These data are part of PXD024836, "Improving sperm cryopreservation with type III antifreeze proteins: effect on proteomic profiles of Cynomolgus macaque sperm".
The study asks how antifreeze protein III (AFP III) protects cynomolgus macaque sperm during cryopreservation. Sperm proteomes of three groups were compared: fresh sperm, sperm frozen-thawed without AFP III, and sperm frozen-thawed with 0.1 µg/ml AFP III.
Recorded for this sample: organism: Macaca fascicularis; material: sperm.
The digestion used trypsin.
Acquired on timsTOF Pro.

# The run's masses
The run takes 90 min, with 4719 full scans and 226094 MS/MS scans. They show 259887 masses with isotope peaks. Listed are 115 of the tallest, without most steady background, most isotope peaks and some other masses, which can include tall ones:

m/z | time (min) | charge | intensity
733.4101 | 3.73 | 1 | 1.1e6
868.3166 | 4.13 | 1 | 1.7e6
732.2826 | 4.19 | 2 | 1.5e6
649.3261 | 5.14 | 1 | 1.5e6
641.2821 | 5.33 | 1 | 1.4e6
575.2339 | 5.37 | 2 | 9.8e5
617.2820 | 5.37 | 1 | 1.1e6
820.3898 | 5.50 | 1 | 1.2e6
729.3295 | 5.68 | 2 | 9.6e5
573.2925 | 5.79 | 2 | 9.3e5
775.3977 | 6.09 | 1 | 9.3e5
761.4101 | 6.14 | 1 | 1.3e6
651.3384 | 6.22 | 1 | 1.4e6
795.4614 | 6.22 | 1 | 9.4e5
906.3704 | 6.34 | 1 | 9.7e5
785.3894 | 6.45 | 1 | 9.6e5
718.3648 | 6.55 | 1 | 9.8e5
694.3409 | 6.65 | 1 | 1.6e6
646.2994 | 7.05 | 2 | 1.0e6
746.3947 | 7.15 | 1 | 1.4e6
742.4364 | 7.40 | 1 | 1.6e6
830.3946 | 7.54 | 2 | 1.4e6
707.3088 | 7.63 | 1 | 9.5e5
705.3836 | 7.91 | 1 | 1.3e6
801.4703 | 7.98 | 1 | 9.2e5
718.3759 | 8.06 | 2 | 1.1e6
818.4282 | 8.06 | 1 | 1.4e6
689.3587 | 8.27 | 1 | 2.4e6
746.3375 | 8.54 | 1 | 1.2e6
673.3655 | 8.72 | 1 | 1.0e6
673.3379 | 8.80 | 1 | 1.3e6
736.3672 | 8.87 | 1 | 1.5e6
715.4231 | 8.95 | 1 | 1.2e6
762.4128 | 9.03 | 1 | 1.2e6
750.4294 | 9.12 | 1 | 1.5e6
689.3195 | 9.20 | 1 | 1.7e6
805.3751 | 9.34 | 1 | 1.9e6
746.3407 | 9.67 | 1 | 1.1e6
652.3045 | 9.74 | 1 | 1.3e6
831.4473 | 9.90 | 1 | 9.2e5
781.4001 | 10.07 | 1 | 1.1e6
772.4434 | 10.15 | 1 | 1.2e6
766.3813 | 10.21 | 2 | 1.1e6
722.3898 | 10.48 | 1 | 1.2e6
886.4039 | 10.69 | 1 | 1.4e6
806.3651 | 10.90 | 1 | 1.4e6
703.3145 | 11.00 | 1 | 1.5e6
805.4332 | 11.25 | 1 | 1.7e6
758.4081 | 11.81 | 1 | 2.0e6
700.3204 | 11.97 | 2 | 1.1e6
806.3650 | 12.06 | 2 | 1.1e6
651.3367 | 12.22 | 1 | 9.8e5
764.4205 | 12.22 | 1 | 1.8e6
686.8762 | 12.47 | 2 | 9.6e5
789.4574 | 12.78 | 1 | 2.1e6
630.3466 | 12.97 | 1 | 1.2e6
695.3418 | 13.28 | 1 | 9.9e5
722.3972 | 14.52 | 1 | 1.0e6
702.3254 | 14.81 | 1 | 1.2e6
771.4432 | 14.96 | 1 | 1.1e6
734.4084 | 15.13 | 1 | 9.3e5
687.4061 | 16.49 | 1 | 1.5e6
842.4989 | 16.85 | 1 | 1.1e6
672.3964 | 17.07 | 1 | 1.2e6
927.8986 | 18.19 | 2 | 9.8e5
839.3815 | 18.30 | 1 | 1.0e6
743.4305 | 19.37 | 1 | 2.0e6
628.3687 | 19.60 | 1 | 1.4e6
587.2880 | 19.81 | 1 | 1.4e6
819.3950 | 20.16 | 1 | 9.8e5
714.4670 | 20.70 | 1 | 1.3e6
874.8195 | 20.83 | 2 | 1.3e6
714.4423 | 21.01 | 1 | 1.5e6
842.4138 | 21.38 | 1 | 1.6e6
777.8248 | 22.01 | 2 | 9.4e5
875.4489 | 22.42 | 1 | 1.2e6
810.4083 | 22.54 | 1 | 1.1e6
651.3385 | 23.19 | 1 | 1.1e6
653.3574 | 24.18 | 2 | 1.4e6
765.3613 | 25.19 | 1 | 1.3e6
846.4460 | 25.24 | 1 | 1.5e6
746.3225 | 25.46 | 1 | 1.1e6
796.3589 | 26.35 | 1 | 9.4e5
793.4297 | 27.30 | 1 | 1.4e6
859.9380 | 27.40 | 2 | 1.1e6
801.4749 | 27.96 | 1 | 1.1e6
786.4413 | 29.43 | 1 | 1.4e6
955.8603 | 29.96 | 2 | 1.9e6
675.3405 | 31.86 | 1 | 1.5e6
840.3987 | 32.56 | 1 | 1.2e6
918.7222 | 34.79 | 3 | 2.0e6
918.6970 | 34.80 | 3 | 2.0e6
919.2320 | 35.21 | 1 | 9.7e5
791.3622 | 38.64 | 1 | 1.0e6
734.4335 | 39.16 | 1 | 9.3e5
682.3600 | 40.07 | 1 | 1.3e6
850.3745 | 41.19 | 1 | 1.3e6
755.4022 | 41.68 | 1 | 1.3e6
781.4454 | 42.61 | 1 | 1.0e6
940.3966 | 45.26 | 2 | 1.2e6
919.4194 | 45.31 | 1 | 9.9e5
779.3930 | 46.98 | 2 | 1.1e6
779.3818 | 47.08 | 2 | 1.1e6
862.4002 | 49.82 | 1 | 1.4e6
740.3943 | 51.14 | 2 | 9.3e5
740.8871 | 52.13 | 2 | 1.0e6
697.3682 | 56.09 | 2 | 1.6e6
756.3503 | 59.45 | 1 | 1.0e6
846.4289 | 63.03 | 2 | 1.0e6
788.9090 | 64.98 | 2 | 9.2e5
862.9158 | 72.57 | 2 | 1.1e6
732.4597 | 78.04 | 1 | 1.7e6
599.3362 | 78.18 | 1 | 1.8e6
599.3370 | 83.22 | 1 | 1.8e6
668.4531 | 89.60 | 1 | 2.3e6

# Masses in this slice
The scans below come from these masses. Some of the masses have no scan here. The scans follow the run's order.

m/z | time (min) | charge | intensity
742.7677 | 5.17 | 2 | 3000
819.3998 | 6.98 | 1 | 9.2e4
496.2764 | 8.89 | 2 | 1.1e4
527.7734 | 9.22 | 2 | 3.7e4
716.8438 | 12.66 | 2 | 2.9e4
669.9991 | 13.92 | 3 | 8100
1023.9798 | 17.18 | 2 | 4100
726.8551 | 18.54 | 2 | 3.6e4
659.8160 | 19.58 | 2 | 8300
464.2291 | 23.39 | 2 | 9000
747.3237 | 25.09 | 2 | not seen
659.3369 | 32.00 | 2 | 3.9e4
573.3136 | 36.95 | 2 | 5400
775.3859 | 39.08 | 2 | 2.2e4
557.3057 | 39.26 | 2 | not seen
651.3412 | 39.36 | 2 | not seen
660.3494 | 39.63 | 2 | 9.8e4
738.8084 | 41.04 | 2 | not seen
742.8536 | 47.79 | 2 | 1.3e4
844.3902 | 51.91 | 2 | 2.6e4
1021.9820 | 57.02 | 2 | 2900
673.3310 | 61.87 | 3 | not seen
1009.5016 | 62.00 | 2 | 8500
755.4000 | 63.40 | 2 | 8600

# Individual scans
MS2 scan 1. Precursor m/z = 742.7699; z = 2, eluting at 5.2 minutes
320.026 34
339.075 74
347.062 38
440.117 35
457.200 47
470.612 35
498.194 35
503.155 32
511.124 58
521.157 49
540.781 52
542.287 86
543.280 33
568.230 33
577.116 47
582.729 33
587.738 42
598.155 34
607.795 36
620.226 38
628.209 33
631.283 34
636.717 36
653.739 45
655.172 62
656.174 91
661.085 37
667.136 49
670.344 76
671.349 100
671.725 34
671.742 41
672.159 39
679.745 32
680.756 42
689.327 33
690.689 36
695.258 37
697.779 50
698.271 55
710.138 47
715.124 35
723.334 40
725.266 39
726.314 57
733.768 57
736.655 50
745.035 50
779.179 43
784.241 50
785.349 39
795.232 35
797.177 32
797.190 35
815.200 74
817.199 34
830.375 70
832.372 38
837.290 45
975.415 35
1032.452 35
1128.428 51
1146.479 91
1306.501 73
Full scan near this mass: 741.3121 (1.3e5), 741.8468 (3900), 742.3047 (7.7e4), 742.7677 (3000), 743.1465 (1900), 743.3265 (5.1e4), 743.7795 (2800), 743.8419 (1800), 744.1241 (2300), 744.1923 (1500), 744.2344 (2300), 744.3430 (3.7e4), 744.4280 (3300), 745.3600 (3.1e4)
Fragment annotation:
339.08  y2
511.12  y4
542.29  b5
598.16  y5
655.17  y6
670.34  b6
733.77  p-H2O++
797.19  y7-H2O
815.20  y7
830.38  b7
1146.48  b11
1306.50  b12
Plausible peptides:
#1 LKDNAQC(cam)GSGDC(cam)C(cam) (very strong)

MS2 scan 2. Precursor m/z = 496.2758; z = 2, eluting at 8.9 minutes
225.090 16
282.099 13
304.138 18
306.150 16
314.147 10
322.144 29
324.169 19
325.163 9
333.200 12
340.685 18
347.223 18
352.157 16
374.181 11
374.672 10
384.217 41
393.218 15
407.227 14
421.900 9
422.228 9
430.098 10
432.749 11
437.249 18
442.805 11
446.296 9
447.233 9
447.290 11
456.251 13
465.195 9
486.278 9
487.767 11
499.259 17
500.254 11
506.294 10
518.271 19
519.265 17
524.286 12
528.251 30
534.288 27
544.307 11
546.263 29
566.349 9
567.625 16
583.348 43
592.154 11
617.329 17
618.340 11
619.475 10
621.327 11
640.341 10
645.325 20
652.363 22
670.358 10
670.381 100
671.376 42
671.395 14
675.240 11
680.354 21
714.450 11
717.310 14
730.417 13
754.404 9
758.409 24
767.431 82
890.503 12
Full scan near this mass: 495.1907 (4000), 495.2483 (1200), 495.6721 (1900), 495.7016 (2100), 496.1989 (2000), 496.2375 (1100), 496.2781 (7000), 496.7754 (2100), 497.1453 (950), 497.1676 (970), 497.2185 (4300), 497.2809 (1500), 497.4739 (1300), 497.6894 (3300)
Fragment annotation:
304.14  internal PSH-H2O
322.14  internal PSH
347.22  y3
384.22  y7++
446.30  y4
487.77  p-NH3++
528.25  b5-H2O
546.26  b5
583.35  y5
617.33  a6
621.33  internal PSHVLS
645.33  b6
652.36  y6-H2O
670.38  y6
730.42  a7
758.41  b7
767.43  y7
Plausible peptides:
#1 (pyro)-EIPSHVLSK (moderate)

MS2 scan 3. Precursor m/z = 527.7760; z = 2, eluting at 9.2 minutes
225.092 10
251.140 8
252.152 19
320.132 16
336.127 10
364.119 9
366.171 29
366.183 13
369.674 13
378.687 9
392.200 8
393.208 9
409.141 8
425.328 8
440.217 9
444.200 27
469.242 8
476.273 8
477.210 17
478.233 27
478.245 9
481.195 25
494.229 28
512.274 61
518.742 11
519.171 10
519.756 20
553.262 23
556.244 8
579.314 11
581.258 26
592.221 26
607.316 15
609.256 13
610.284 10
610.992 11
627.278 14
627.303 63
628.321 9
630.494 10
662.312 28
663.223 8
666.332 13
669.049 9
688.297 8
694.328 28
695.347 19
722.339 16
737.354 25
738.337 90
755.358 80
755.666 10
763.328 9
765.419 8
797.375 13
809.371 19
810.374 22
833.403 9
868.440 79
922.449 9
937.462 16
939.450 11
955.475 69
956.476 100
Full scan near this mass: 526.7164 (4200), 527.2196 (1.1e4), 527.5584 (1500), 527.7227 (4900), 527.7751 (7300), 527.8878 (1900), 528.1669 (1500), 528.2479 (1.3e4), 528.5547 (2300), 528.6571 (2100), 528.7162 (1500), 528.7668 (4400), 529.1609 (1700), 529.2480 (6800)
Fragment annotation:
366.17  internal DHL
369.67  y6-NH3++
444.20  internal SLQD
478.25  y8++
481.20  internal DHLD
494.23  internal LQDH
512.27  y4
627.30  y5
662.31  b6-H2O
737.35  y6-H2O
738.34  y6-NH3
755.36  y6
868.44  y7
937.46  y8-H2O
955.48  y8
Plausible peptides:
#1 VSLQDHLDK (very strong)

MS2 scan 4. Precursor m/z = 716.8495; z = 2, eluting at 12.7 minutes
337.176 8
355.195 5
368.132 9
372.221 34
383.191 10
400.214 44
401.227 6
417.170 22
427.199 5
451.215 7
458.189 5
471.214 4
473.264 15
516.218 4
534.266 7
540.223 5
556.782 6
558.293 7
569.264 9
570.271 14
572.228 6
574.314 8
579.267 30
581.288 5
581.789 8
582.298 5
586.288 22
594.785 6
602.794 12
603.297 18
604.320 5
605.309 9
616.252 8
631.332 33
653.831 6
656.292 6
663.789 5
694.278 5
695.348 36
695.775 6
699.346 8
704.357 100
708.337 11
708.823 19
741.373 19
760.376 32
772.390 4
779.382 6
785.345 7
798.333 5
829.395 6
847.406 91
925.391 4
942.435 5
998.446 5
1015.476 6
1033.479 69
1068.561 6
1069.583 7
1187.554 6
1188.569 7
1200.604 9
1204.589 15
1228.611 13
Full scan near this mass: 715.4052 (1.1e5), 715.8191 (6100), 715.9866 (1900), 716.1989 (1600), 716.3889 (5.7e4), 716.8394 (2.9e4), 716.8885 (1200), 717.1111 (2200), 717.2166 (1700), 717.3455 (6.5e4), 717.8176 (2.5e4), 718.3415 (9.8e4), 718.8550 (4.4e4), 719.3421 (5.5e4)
Fragment annotation:
355.20  y3-NH3
372.22  y3
383.19  b3-NH3
400.21  b3
473.26  y4
558.29  a4
569.26  b4-NH3
574.31  y5
586.29  b4
602.79  y10++
631.33  y6
656.29  b5-NH3
708.34  p-NH3++
760.38  y7
785.35  b6-NH3
829.40  y8-H2O
847.41  y8
942.44  b8-H2O
1015.48  y9-H2O
1033.48  y9
1187.55  y10-NH3
1204.59  y10
Plausible peptides:
#1 VEK(carb)WSEGTTPQK (strong)

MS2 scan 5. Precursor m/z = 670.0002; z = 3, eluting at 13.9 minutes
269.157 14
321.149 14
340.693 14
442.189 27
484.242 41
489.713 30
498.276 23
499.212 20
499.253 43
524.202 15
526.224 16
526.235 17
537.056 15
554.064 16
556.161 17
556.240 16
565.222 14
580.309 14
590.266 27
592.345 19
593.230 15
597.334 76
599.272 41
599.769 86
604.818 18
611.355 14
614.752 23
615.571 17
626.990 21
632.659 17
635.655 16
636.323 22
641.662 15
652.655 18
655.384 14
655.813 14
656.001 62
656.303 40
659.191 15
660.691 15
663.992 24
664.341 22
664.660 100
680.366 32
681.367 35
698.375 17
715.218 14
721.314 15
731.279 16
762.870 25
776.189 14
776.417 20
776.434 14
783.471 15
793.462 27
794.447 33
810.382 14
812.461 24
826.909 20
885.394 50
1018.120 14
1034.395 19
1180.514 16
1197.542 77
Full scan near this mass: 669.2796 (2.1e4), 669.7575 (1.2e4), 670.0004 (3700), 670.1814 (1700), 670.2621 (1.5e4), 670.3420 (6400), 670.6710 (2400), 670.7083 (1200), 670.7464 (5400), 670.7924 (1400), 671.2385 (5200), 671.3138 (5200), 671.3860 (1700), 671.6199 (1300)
Fragment annotation:
340.69  b6-H2O++
442.19  internal PSQE
484.24  b4
498.28  b9++
499.25  y4
524.20  internal EQEH
580.31  b5-NH3
590.27  y10-H2O++
597.33  b5
599.27  y10++
655.81  y11++
663.99  p-H2O+++
680.37  b6-H2O
698.38  b6
762.87  y13++
793.46  b7-H2O
826.91  y14++
885.39  y7
1180.51  y10-NH3
1197.54  y10
Plausible peptides:
#1 SPK(carb)QITIPSQEQEHSQK (very weak)
#2 (carb)-SPKQITIPSQEQEHSQK (very weak)
Positional isomers that this scan does not fully resolve.

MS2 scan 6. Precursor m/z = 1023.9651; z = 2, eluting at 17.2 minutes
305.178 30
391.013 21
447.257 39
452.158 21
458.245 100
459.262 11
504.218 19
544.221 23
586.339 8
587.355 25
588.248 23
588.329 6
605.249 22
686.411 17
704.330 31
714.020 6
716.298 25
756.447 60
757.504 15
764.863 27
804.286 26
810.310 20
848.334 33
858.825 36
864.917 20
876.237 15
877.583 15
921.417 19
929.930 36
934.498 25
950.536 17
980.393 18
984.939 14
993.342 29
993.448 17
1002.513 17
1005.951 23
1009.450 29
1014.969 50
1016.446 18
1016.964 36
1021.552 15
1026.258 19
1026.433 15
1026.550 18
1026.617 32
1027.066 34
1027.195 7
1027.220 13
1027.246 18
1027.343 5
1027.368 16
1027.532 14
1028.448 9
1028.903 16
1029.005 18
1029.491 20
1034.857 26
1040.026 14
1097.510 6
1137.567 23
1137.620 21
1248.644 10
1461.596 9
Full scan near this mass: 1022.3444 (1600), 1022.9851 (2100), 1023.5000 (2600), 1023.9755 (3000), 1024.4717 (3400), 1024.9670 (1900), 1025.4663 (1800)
Fragment annotation:
458.25  y3
504.22  b5-H2O
586.34  y4
605.25  b6-H2O
704.33  y12-NH3++
756.45  y6
921.42  y16-NH3++
929.93  y16++
950.54  y8
1014.97  p-H2O++
1021.55  y9
1461.60  b14
Plausible peptides:
#1 STMTTTC(cam)QDAGHAVKPWR (strong)

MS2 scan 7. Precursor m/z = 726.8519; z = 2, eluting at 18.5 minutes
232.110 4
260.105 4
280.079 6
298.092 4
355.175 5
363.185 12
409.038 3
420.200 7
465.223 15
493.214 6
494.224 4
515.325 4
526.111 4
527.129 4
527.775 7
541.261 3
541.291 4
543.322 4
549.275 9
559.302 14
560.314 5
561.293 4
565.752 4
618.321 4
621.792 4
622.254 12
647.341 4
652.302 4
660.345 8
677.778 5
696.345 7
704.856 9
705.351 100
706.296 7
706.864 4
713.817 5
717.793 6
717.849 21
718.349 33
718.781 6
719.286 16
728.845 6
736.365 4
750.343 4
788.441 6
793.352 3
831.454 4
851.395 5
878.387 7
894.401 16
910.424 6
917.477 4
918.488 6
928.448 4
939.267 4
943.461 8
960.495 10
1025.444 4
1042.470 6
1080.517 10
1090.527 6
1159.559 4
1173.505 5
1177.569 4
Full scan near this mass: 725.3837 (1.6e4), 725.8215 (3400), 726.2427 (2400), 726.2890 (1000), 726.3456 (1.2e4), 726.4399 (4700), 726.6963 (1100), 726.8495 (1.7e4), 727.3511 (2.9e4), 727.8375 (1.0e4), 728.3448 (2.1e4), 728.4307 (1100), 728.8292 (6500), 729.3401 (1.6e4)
Fragment annotation: no ion series assigned
Plausible peptides: none found

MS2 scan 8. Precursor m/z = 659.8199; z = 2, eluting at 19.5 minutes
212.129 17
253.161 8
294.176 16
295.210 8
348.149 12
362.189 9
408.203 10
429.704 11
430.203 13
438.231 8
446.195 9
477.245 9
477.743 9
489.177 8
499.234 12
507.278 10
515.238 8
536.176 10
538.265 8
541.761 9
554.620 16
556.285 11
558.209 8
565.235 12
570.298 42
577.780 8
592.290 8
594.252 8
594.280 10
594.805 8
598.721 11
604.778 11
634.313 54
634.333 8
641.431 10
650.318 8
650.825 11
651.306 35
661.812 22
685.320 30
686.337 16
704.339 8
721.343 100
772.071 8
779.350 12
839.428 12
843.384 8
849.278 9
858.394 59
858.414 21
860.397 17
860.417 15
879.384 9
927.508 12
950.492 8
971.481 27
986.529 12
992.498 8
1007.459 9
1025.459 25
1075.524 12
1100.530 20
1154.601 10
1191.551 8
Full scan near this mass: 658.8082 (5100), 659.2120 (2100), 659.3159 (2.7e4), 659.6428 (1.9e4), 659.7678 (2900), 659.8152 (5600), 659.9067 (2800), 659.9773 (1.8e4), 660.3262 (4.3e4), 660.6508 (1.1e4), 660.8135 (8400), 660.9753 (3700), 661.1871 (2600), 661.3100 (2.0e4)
Fragment annotation:
294.18  y2
348.15  b3
429.70  y7++
477.25  y8-H2O++
477.74  y8-NH3++
541.76  y9-H2O++
577.78  y10-NH3++
634.31  y5
650.83  p-H2O++
651.31  p-NH3++
685.32  b6
721.34  y6
858.41  y7
879.38  b8-NH3
971.48  y8
1007.46  b9-H2O
1025.46  b9
1100.53  y9
Plausible peptides:
#1 FAELHSPNEFK (very strong)

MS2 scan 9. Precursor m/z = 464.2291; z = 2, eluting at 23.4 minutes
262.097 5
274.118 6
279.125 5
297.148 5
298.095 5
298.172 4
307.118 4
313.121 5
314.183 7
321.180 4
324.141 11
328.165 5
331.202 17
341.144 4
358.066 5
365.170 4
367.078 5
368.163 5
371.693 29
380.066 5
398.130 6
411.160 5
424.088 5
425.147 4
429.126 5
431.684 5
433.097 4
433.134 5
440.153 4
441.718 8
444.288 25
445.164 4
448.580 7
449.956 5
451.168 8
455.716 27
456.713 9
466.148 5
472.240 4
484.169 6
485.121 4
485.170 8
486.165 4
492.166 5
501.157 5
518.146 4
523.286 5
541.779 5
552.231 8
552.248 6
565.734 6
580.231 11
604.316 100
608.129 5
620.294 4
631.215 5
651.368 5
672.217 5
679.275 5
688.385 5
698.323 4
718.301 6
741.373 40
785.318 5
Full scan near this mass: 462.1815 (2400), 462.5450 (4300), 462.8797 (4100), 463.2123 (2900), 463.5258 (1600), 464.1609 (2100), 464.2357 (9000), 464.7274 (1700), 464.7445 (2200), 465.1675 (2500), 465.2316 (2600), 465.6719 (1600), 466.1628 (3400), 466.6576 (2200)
Fragment annotation:
274.12  internal C(cam)I
298.10  internal HC(cam)
324.14  b2
331.20  y3
444.29  y4
455.72  p-NH3++
484.17  b3
604.32  y5
741.37  y6
Plausible peptides:
#1 WHC(cam)IVGR (strong)

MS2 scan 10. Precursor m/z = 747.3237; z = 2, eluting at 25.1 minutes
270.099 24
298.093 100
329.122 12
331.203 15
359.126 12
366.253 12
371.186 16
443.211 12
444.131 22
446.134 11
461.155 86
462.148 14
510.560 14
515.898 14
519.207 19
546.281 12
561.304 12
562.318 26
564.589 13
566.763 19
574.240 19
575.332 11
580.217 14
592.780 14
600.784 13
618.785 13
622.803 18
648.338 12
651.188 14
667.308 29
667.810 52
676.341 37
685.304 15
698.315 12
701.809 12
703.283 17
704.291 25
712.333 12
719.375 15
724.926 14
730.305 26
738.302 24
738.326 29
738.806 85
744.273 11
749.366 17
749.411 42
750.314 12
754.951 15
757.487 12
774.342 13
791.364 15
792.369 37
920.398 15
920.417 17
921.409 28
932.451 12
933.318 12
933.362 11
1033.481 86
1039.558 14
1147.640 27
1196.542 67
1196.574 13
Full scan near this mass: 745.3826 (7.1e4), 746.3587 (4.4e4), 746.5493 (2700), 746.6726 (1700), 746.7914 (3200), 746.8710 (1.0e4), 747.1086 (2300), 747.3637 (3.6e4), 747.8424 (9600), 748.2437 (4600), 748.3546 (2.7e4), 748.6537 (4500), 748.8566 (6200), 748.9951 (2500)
Fragment annotation:
270.10  a2
298.09  b2
461.16  b3
561.30  y4
574.24  b4
667.31  y10++
676.34  y5
703.28  b5
738.33  p-H2O++
738.81  p-NH3++
774.34  y6-NH3
791.36  y6
920.42  y7
933.32  b7
1033.48  y8
1196.57  y9
Plausible peptides:
#1 C(cam)HYIEDDC(cam)LLR (very strong)

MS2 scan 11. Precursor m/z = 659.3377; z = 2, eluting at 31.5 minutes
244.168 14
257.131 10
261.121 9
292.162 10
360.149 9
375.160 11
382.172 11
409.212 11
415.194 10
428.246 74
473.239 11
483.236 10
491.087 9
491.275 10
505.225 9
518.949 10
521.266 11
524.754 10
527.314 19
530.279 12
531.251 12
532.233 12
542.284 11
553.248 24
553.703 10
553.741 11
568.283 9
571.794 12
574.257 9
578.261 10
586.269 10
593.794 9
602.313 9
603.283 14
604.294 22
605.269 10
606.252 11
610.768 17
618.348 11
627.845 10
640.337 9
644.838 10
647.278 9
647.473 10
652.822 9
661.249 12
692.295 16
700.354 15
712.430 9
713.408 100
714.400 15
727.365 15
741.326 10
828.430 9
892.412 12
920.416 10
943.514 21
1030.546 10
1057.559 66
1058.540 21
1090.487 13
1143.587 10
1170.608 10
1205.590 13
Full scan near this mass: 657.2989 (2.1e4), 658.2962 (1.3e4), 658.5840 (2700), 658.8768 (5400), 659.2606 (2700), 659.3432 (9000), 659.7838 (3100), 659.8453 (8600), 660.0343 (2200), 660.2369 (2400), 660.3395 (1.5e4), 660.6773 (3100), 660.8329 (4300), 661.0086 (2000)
Fragment annotation:
261.12  b2
428.25  y4
527.31  y5
593.79  y11-H2O++
605.27  b5
692.30  b6
713.41  y7
727.37  b7-CH4SO
943.51  y9
1057.56  y10
Plausible peptides:
#1 IM(ox)NT(-h2o)FSVVPSPK (strong)

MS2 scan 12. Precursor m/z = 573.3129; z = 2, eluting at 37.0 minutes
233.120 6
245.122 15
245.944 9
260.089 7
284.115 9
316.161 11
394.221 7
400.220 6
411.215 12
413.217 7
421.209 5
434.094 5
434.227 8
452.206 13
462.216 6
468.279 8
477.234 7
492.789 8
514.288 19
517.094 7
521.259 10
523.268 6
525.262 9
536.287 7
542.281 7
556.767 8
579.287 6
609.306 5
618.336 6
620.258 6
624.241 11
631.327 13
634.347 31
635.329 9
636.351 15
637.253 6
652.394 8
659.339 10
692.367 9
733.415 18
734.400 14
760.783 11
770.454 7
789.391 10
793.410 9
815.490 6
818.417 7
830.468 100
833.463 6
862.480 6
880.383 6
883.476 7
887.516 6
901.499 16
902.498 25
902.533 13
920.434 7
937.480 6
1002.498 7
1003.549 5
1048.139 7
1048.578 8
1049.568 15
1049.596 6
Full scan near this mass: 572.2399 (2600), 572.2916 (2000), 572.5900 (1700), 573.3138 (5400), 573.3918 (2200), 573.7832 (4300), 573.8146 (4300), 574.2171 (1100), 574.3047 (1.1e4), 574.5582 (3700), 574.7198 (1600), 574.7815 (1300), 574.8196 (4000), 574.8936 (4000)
Fragment annotation:
245.12  y2-NH3
316.16  b3
413.22  b4
434.23  y4
468.28  internal PVLSA
521.26  y5
634.35  y6
733.42  y7
830.47  y8
883.48  y9-H2O
901.50  y9
1048.58  y10
Plausible peptides:
#1 PFAPVLSATSR (very strong)

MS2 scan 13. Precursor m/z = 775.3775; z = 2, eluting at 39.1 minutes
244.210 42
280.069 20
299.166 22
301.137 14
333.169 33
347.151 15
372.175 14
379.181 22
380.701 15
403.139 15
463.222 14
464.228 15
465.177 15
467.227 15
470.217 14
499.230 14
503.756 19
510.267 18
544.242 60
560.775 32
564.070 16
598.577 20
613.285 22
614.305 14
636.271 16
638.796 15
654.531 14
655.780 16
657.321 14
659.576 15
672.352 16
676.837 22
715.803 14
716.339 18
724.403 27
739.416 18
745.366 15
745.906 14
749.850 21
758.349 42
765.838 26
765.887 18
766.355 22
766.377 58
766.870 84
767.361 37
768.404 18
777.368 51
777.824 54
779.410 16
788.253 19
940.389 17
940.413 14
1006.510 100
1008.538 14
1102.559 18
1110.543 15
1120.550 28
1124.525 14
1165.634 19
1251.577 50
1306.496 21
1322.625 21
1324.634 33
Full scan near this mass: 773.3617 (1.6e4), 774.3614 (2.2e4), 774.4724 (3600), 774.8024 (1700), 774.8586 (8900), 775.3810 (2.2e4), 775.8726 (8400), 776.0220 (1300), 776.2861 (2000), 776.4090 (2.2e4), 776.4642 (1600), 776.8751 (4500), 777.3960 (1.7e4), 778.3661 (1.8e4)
Fragment annotation:
299.17  b3
333.17  y3
463.22  y4-NH3
503.76  y9++
544.24  b5
560.78  y10++
766.38  p-H2O++
766.87  p-NH3++
940.41  b9-NH3
1006.51  y9
1120.55  y10
1251.58  y11
1322.63  y12
Plausible peptides:
#1 QVAMNPTNTIFDAK (weak)

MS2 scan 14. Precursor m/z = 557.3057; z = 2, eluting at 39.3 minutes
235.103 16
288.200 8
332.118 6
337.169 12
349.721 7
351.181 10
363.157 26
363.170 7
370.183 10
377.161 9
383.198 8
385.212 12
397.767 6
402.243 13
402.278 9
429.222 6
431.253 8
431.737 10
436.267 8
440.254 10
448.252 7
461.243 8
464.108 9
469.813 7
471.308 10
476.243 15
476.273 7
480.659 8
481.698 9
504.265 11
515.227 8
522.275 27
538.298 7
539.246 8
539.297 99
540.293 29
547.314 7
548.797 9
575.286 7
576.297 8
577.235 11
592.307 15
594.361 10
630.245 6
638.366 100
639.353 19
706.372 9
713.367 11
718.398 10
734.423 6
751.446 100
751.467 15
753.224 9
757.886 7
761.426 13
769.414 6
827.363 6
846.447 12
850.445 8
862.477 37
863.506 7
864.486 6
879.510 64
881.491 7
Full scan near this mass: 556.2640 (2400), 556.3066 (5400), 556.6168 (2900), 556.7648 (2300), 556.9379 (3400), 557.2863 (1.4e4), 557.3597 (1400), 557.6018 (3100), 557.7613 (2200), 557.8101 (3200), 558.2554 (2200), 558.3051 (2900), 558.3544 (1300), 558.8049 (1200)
Fragment annotation:
235.10  b2
288.20  y2
363.17  b3
385.21  y3-NH3
402.24  y3
431.74  y7-NH3++
440.25  y7++
448.25  a4
461.24  b8-H2O++
476.24  b4
522.28  y4-NH3
539.30  y4
548.80  p-NH3++
638.37  y5
734.42  y6-NH3
751.47  y6
862.48  y7-NH3
879.51  y7
Plausible peptides:
#1 AYQLVHNIR (very strong)

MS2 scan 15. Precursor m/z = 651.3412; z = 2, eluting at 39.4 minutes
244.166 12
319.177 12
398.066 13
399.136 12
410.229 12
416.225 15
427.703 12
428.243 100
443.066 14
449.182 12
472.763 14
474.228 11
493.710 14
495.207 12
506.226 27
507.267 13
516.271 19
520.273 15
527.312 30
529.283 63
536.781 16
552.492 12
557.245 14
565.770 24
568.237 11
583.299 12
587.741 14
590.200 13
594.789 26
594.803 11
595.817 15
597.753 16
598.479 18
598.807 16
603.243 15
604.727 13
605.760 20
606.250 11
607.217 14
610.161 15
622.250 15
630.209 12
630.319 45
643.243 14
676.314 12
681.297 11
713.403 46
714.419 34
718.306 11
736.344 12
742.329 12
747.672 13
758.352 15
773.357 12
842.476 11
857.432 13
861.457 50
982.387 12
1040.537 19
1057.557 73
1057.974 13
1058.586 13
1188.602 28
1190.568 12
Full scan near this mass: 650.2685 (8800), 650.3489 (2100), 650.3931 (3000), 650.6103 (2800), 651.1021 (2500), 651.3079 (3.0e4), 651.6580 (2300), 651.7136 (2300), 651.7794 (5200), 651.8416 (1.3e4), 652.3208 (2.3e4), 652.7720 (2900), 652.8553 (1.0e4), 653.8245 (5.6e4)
Against scan 11, this peptide measures about 15.99 Da lighter. Recurring here: scan 11's y4, y5, y7 and y10. Shifted by that mass: scan 11's b6 to 676.31.
Fragment annotation:
244.17  y2
410.23  y4-H2O
428.24  y4
520.27  y10-H2O++
527.31  y5
529.28  y10++
594.80  y11++
676.31  b6
713.40  y7
758.35  b7-NH3
842.48  y8-H2O
857.43  b8-NH3
1040.54  b10-H2O
1057.56  y10
1188.60  y11
Plausible peptides:
#1 IMNT(-h2o)FSVVPSPK (moderate)
#2 IMNTFS(-h2o)VVPSPK (very weak)
Positional isomers that this scan does not fully resolve.

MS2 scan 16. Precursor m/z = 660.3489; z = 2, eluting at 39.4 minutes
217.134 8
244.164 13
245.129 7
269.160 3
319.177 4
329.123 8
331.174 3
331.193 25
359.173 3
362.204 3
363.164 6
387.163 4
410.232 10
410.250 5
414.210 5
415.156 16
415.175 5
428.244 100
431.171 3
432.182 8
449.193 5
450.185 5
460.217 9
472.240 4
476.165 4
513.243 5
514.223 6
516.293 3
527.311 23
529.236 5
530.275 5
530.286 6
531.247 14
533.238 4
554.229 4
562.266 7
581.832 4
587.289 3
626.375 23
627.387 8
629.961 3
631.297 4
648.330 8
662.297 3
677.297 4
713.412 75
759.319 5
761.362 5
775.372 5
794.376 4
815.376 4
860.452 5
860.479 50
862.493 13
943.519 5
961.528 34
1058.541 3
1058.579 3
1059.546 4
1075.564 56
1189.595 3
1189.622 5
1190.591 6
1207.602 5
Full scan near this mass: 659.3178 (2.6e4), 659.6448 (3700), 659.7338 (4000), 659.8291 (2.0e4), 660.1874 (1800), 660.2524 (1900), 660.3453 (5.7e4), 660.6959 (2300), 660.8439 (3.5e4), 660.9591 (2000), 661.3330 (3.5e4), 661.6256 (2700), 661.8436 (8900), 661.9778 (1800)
Relative to scan 11, this peptide measures about 2.02 Da heavier. Recurring here: that scan's y4, y5 and y7.
Fragment annotation:
217.13  a2
244.16  y2
245.13  b2
331.17  a3
331.19  y3
359.17  b3
363.16  internal NTF
410.23  y4-H2O
428.24  y4
460.22  b4
527.31  y5
626.38  y6
677.30  b6-NH3
713.41  y7
775.37  b7-H2O
860.48  y8
943.52  y9-H2O
961.53  y9
1058.54  b10-H2O
1059.55  b10-H2O M+1
1075.56  y10
1189.60  y11-NH3
Plausible peptides:
#1 IMNTFSVVPSPK (very strong)

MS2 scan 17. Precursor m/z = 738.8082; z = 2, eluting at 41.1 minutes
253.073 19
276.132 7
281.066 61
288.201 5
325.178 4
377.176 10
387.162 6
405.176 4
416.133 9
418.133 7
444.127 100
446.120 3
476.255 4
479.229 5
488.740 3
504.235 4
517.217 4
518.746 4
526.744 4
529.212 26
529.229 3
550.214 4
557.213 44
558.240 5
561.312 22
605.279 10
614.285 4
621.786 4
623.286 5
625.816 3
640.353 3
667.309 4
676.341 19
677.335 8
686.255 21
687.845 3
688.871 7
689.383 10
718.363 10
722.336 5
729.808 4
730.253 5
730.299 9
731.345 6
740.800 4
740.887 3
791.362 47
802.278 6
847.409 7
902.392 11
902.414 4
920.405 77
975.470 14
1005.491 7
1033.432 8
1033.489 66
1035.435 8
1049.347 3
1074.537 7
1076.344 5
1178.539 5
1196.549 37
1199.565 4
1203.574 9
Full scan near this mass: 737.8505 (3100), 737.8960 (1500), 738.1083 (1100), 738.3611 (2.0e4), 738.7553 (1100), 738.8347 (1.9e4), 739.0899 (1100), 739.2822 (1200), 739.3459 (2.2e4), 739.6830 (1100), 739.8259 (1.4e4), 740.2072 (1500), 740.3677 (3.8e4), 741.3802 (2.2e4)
Relative to scan 10, the neutral mass is about 17.03 Da lighter. The peaks in common include scan 10's y4, y5, y6, y7, y8, y9 and y10++. Shifted by that mass: that scan's b2 to 281.07, b3 to 444.13, b4 to 557.21, b5 to 686.26.
Fragment annotation:
253.07  a2
281.07  b2
288.20  y2
416.13  a3
444.13  b3
557.21  b4
561.31  y4
667.31  y10++
676.34  y5
686.26  b5
729.81  p-H2O++
730.30  p-NH3++
791.36  y6
902.39  y7-H2O
920.41  y7
1033.49  y8
1076.34  b8
1178.54  y9-H2O
1196.55  y9
Plausible peptides:
#1 C(pyrocam)HYIEDDC(cam)LLR (strong)

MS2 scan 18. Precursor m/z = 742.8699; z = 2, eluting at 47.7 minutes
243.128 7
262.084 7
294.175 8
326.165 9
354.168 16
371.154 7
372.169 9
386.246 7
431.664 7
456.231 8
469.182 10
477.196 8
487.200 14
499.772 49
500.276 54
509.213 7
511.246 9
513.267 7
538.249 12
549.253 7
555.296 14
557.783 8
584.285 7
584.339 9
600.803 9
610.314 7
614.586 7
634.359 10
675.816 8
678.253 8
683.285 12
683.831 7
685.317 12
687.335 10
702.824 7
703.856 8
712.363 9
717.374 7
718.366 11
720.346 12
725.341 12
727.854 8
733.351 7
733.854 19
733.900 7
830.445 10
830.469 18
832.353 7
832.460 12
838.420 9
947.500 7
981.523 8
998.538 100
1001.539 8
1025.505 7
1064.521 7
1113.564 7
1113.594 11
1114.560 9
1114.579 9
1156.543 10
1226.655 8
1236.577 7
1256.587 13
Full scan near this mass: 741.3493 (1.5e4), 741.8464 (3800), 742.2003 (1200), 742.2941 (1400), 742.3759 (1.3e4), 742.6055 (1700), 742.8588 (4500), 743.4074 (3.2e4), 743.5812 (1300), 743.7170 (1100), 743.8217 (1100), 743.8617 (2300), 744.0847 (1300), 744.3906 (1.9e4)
Fragment annotation:
354.17  b3-H2O
372.17  b3
469.18  b4-H2O
487.20  b4
499.77  y9++
500.28  y9++ M+1
511.25  internal PALDN
584.34  y5-H2O
610.31  internal PALDNV
717.37  y6
733.85  p-H2O++
830.47  y7
981.52  y9-NH3
998.54  y9
1113.56  y10
1114.56  y10 M+1
1226.66  y11
Plausible peptides:
#1 EELDPALDNVLEK (strong)

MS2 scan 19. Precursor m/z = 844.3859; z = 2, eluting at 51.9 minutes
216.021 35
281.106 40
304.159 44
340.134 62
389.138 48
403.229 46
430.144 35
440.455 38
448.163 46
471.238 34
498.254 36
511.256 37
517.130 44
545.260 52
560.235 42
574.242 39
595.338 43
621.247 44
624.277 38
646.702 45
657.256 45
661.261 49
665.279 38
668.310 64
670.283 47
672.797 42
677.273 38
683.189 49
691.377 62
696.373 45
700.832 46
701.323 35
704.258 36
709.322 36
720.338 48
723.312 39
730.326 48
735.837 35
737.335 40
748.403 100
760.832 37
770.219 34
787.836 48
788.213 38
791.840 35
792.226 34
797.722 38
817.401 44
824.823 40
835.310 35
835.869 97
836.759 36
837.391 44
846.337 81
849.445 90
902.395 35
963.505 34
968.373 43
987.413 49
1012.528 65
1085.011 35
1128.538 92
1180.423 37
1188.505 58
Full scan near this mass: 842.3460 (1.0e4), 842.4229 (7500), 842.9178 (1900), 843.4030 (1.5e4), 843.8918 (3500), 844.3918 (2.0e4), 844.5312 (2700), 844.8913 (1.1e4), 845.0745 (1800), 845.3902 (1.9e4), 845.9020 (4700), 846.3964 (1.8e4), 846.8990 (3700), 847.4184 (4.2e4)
Fragment annotation:
430.14  b3-H2O
448.16  b3
498.25  y8-NH3++
691.38  y5
700.83  y11++
748.40  y6
835.87  p-NH3++
849.45  y7
1012.53  y8
Plausible peptides:
#1 WTC(cam)IDYTGQQLFR (very strong)

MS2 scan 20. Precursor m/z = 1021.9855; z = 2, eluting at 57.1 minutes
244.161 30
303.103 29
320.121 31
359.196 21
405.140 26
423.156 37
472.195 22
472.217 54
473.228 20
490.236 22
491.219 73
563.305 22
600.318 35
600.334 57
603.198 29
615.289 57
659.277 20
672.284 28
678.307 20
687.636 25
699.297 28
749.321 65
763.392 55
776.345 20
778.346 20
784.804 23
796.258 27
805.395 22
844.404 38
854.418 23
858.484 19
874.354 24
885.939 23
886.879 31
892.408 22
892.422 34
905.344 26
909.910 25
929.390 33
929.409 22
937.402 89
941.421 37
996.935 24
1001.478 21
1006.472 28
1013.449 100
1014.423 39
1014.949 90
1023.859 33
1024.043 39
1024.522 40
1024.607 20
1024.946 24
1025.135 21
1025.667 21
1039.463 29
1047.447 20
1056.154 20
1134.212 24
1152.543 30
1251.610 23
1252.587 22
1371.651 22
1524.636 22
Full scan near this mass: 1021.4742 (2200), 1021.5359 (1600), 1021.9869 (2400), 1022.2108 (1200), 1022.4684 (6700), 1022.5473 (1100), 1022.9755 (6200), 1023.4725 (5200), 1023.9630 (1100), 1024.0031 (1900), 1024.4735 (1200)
Fragment annotation:
854.42  y16++
Plausible peptides:
#1 FGMTPSKGVLFYGPPGC(cam)GK(carb) (very weak)
#2 FGMTPSK(carb)GVLFYGPPGC(cam)GK (very weak)
Positional isomers that this scan does not fully resolve.

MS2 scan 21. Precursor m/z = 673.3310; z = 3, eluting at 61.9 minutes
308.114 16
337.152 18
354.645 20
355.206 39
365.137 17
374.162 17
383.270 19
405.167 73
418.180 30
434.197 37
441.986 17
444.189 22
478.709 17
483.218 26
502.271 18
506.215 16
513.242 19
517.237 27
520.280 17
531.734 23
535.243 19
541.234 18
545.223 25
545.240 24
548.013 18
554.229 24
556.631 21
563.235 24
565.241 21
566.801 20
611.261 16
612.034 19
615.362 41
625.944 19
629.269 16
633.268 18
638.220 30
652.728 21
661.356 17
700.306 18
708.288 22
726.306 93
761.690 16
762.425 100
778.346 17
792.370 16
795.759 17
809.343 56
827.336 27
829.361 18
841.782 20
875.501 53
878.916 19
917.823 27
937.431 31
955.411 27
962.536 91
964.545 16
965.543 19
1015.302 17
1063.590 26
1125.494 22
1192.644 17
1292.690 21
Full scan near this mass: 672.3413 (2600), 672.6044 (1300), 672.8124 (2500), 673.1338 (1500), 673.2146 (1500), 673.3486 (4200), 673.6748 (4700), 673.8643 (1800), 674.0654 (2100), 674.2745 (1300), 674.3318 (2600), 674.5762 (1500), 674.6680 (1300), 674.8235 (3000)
Fragment annotation:
355.21  y3
444.19  b5-H2O
502.27  y4
545.24  b6-H2O
563.24  b6
615.36  y5
708.29  b7-H2O
726.31  b7
762.43  y6
809.34  b8-H2O
827.34  b8
875.50  y7
955.41  b9
962.54  y8
1063.59  y9
1125.49  b11-H2O
1292.69  y11
Plausible peptides:
#1 PSGGYTYTQTSIFLFHAK (strong)

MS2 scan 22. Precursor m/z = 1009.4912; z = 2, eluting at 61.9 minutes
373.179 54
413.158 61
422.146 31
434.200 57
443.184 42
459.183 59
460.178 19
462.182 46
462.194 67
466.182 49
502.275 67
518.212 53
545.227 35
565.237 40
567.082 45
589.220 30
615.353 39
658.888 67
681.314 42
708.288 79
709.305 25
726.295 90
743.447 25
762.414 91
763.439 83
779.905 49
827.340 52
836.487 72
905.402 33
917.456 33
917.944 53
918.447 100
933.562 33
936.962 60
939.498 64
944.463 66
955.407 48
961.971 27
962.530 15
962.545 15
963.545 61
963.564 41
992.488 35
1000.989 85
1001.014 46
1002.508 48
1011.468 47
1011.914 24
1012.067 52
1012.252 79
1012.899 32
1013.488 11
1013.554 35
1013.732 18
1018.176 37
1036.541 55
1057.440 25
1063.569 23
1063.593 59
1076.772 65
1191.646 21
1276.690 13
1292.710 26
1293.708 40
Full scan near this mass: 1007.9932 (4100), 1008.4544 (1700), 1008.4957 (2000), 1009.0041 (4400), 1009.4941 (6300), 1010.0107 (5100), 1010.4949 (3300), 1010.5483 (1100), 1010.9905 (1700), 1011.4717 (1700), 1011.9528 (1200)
Same neutral mass as scan 21, at another charge and at about the same time. Recurring here: scan 21's b9, y4, y5, y8, y9 and y11.
Fragment annotation:
434.20  a5
462.19  b5
502.28  y4
545.23  b6-H2O
615.35  y5
708.29  b7-H2O
917.46  y16++
955.41  b9
962.55  y8
1000.99  p-NH3++
1063.59  y9
1191.65  y10
1292.71  y11
1293.71  y11 M+1
Plausible peptides:
#1 PSGGYTYTQTSIFLFHAK (strong)

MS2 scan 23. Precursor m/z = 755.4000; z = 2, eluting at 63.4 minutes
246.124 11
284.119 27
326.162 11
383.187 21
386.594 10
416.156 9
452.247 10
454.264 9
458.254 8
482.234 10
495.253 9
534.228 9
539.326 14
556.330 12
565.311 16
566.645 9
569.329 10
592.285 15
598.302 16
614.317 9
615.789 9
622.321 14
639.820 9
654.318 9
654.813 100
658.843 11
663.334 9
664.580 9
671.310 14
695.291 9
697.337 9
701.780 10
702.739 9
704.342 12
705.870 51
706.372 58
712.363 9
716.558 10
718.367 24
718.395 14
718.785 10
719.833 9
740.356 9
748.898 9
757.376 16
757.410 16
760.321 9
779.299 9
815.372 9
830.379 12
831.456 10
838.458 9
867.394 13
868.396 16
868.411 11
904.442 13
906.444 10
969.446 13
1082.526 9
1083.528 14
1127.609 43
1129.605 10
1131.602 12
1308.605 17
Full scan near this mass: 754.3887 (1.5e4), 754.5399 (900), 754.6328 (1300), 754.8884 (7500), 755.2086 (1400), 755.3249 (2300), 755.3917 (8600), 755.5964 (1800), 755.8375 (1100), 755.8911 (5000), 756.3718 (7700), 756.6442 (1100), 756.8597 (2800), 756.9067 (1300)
Fragment annotation:
383.19  b4
705.87  y14++
706.37  y14++ M+1
718.40  y7
1127.61  y11
Plausible peptides:
#1 VPADPAQLAAQMLGK (weak)

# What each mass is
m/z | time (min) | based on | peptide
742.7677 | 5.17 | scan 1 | LKDNAQC(cam)GSGDC(cam)C(cam)
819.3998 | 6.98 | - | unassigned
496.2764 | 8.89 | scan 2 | (pyro)-EIPSHVLSK (uncertain)
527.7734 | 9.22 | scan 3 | VSLQDHLDK
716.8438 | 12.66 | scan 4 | VEK(carb)WSEGTTPQK
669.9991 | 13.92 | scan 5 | SPK(carb)QITIPSQEQEHSQK (only a guess)
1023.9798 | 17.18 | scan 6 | STMTTTC(cam)QDAGHAVKPWR
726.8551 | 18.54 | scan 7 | unassigned
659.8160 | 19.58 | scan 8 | FAELHSPNEFK
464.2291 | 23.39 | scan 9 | WHC(cam)IVGR
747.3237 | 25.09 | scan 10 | C(cam)HYIEDDC(cam)LLR
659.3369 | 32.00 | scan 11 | IM(ox)NT(-h2o)FSVVPSPK
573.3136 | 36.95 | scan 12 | PFAPVLSATSR
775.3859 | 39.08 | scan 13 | QVAMNPTNTIFDAK (uncertain)
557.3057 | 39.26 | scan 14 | AYQLVHNIR
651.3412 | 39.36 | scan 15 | IMNT(-h2o)FSVVPSPK (uncertain)
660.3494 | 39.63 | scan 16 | IMNTFSVVPSPK
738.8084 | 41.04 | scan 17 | C(pyrocam)HYIEDDC(cam)LLR
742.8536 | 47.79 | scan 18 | EELDPALDNVLEK
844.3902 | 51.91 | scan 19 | WTC(cam)IDYTGQQLFR
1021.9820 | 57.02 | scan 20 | FGMTPSKGVLFYGPPGC(cam)GK(carb) (only a guess)
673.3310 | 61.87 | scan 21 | PSGGYTYTQTSIFLFHAK
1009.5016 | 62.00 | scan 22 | PSGGYTYTQTSIFLFHAK
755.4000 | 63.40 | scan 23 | VPADPAQLAAQMLGK (only a guess)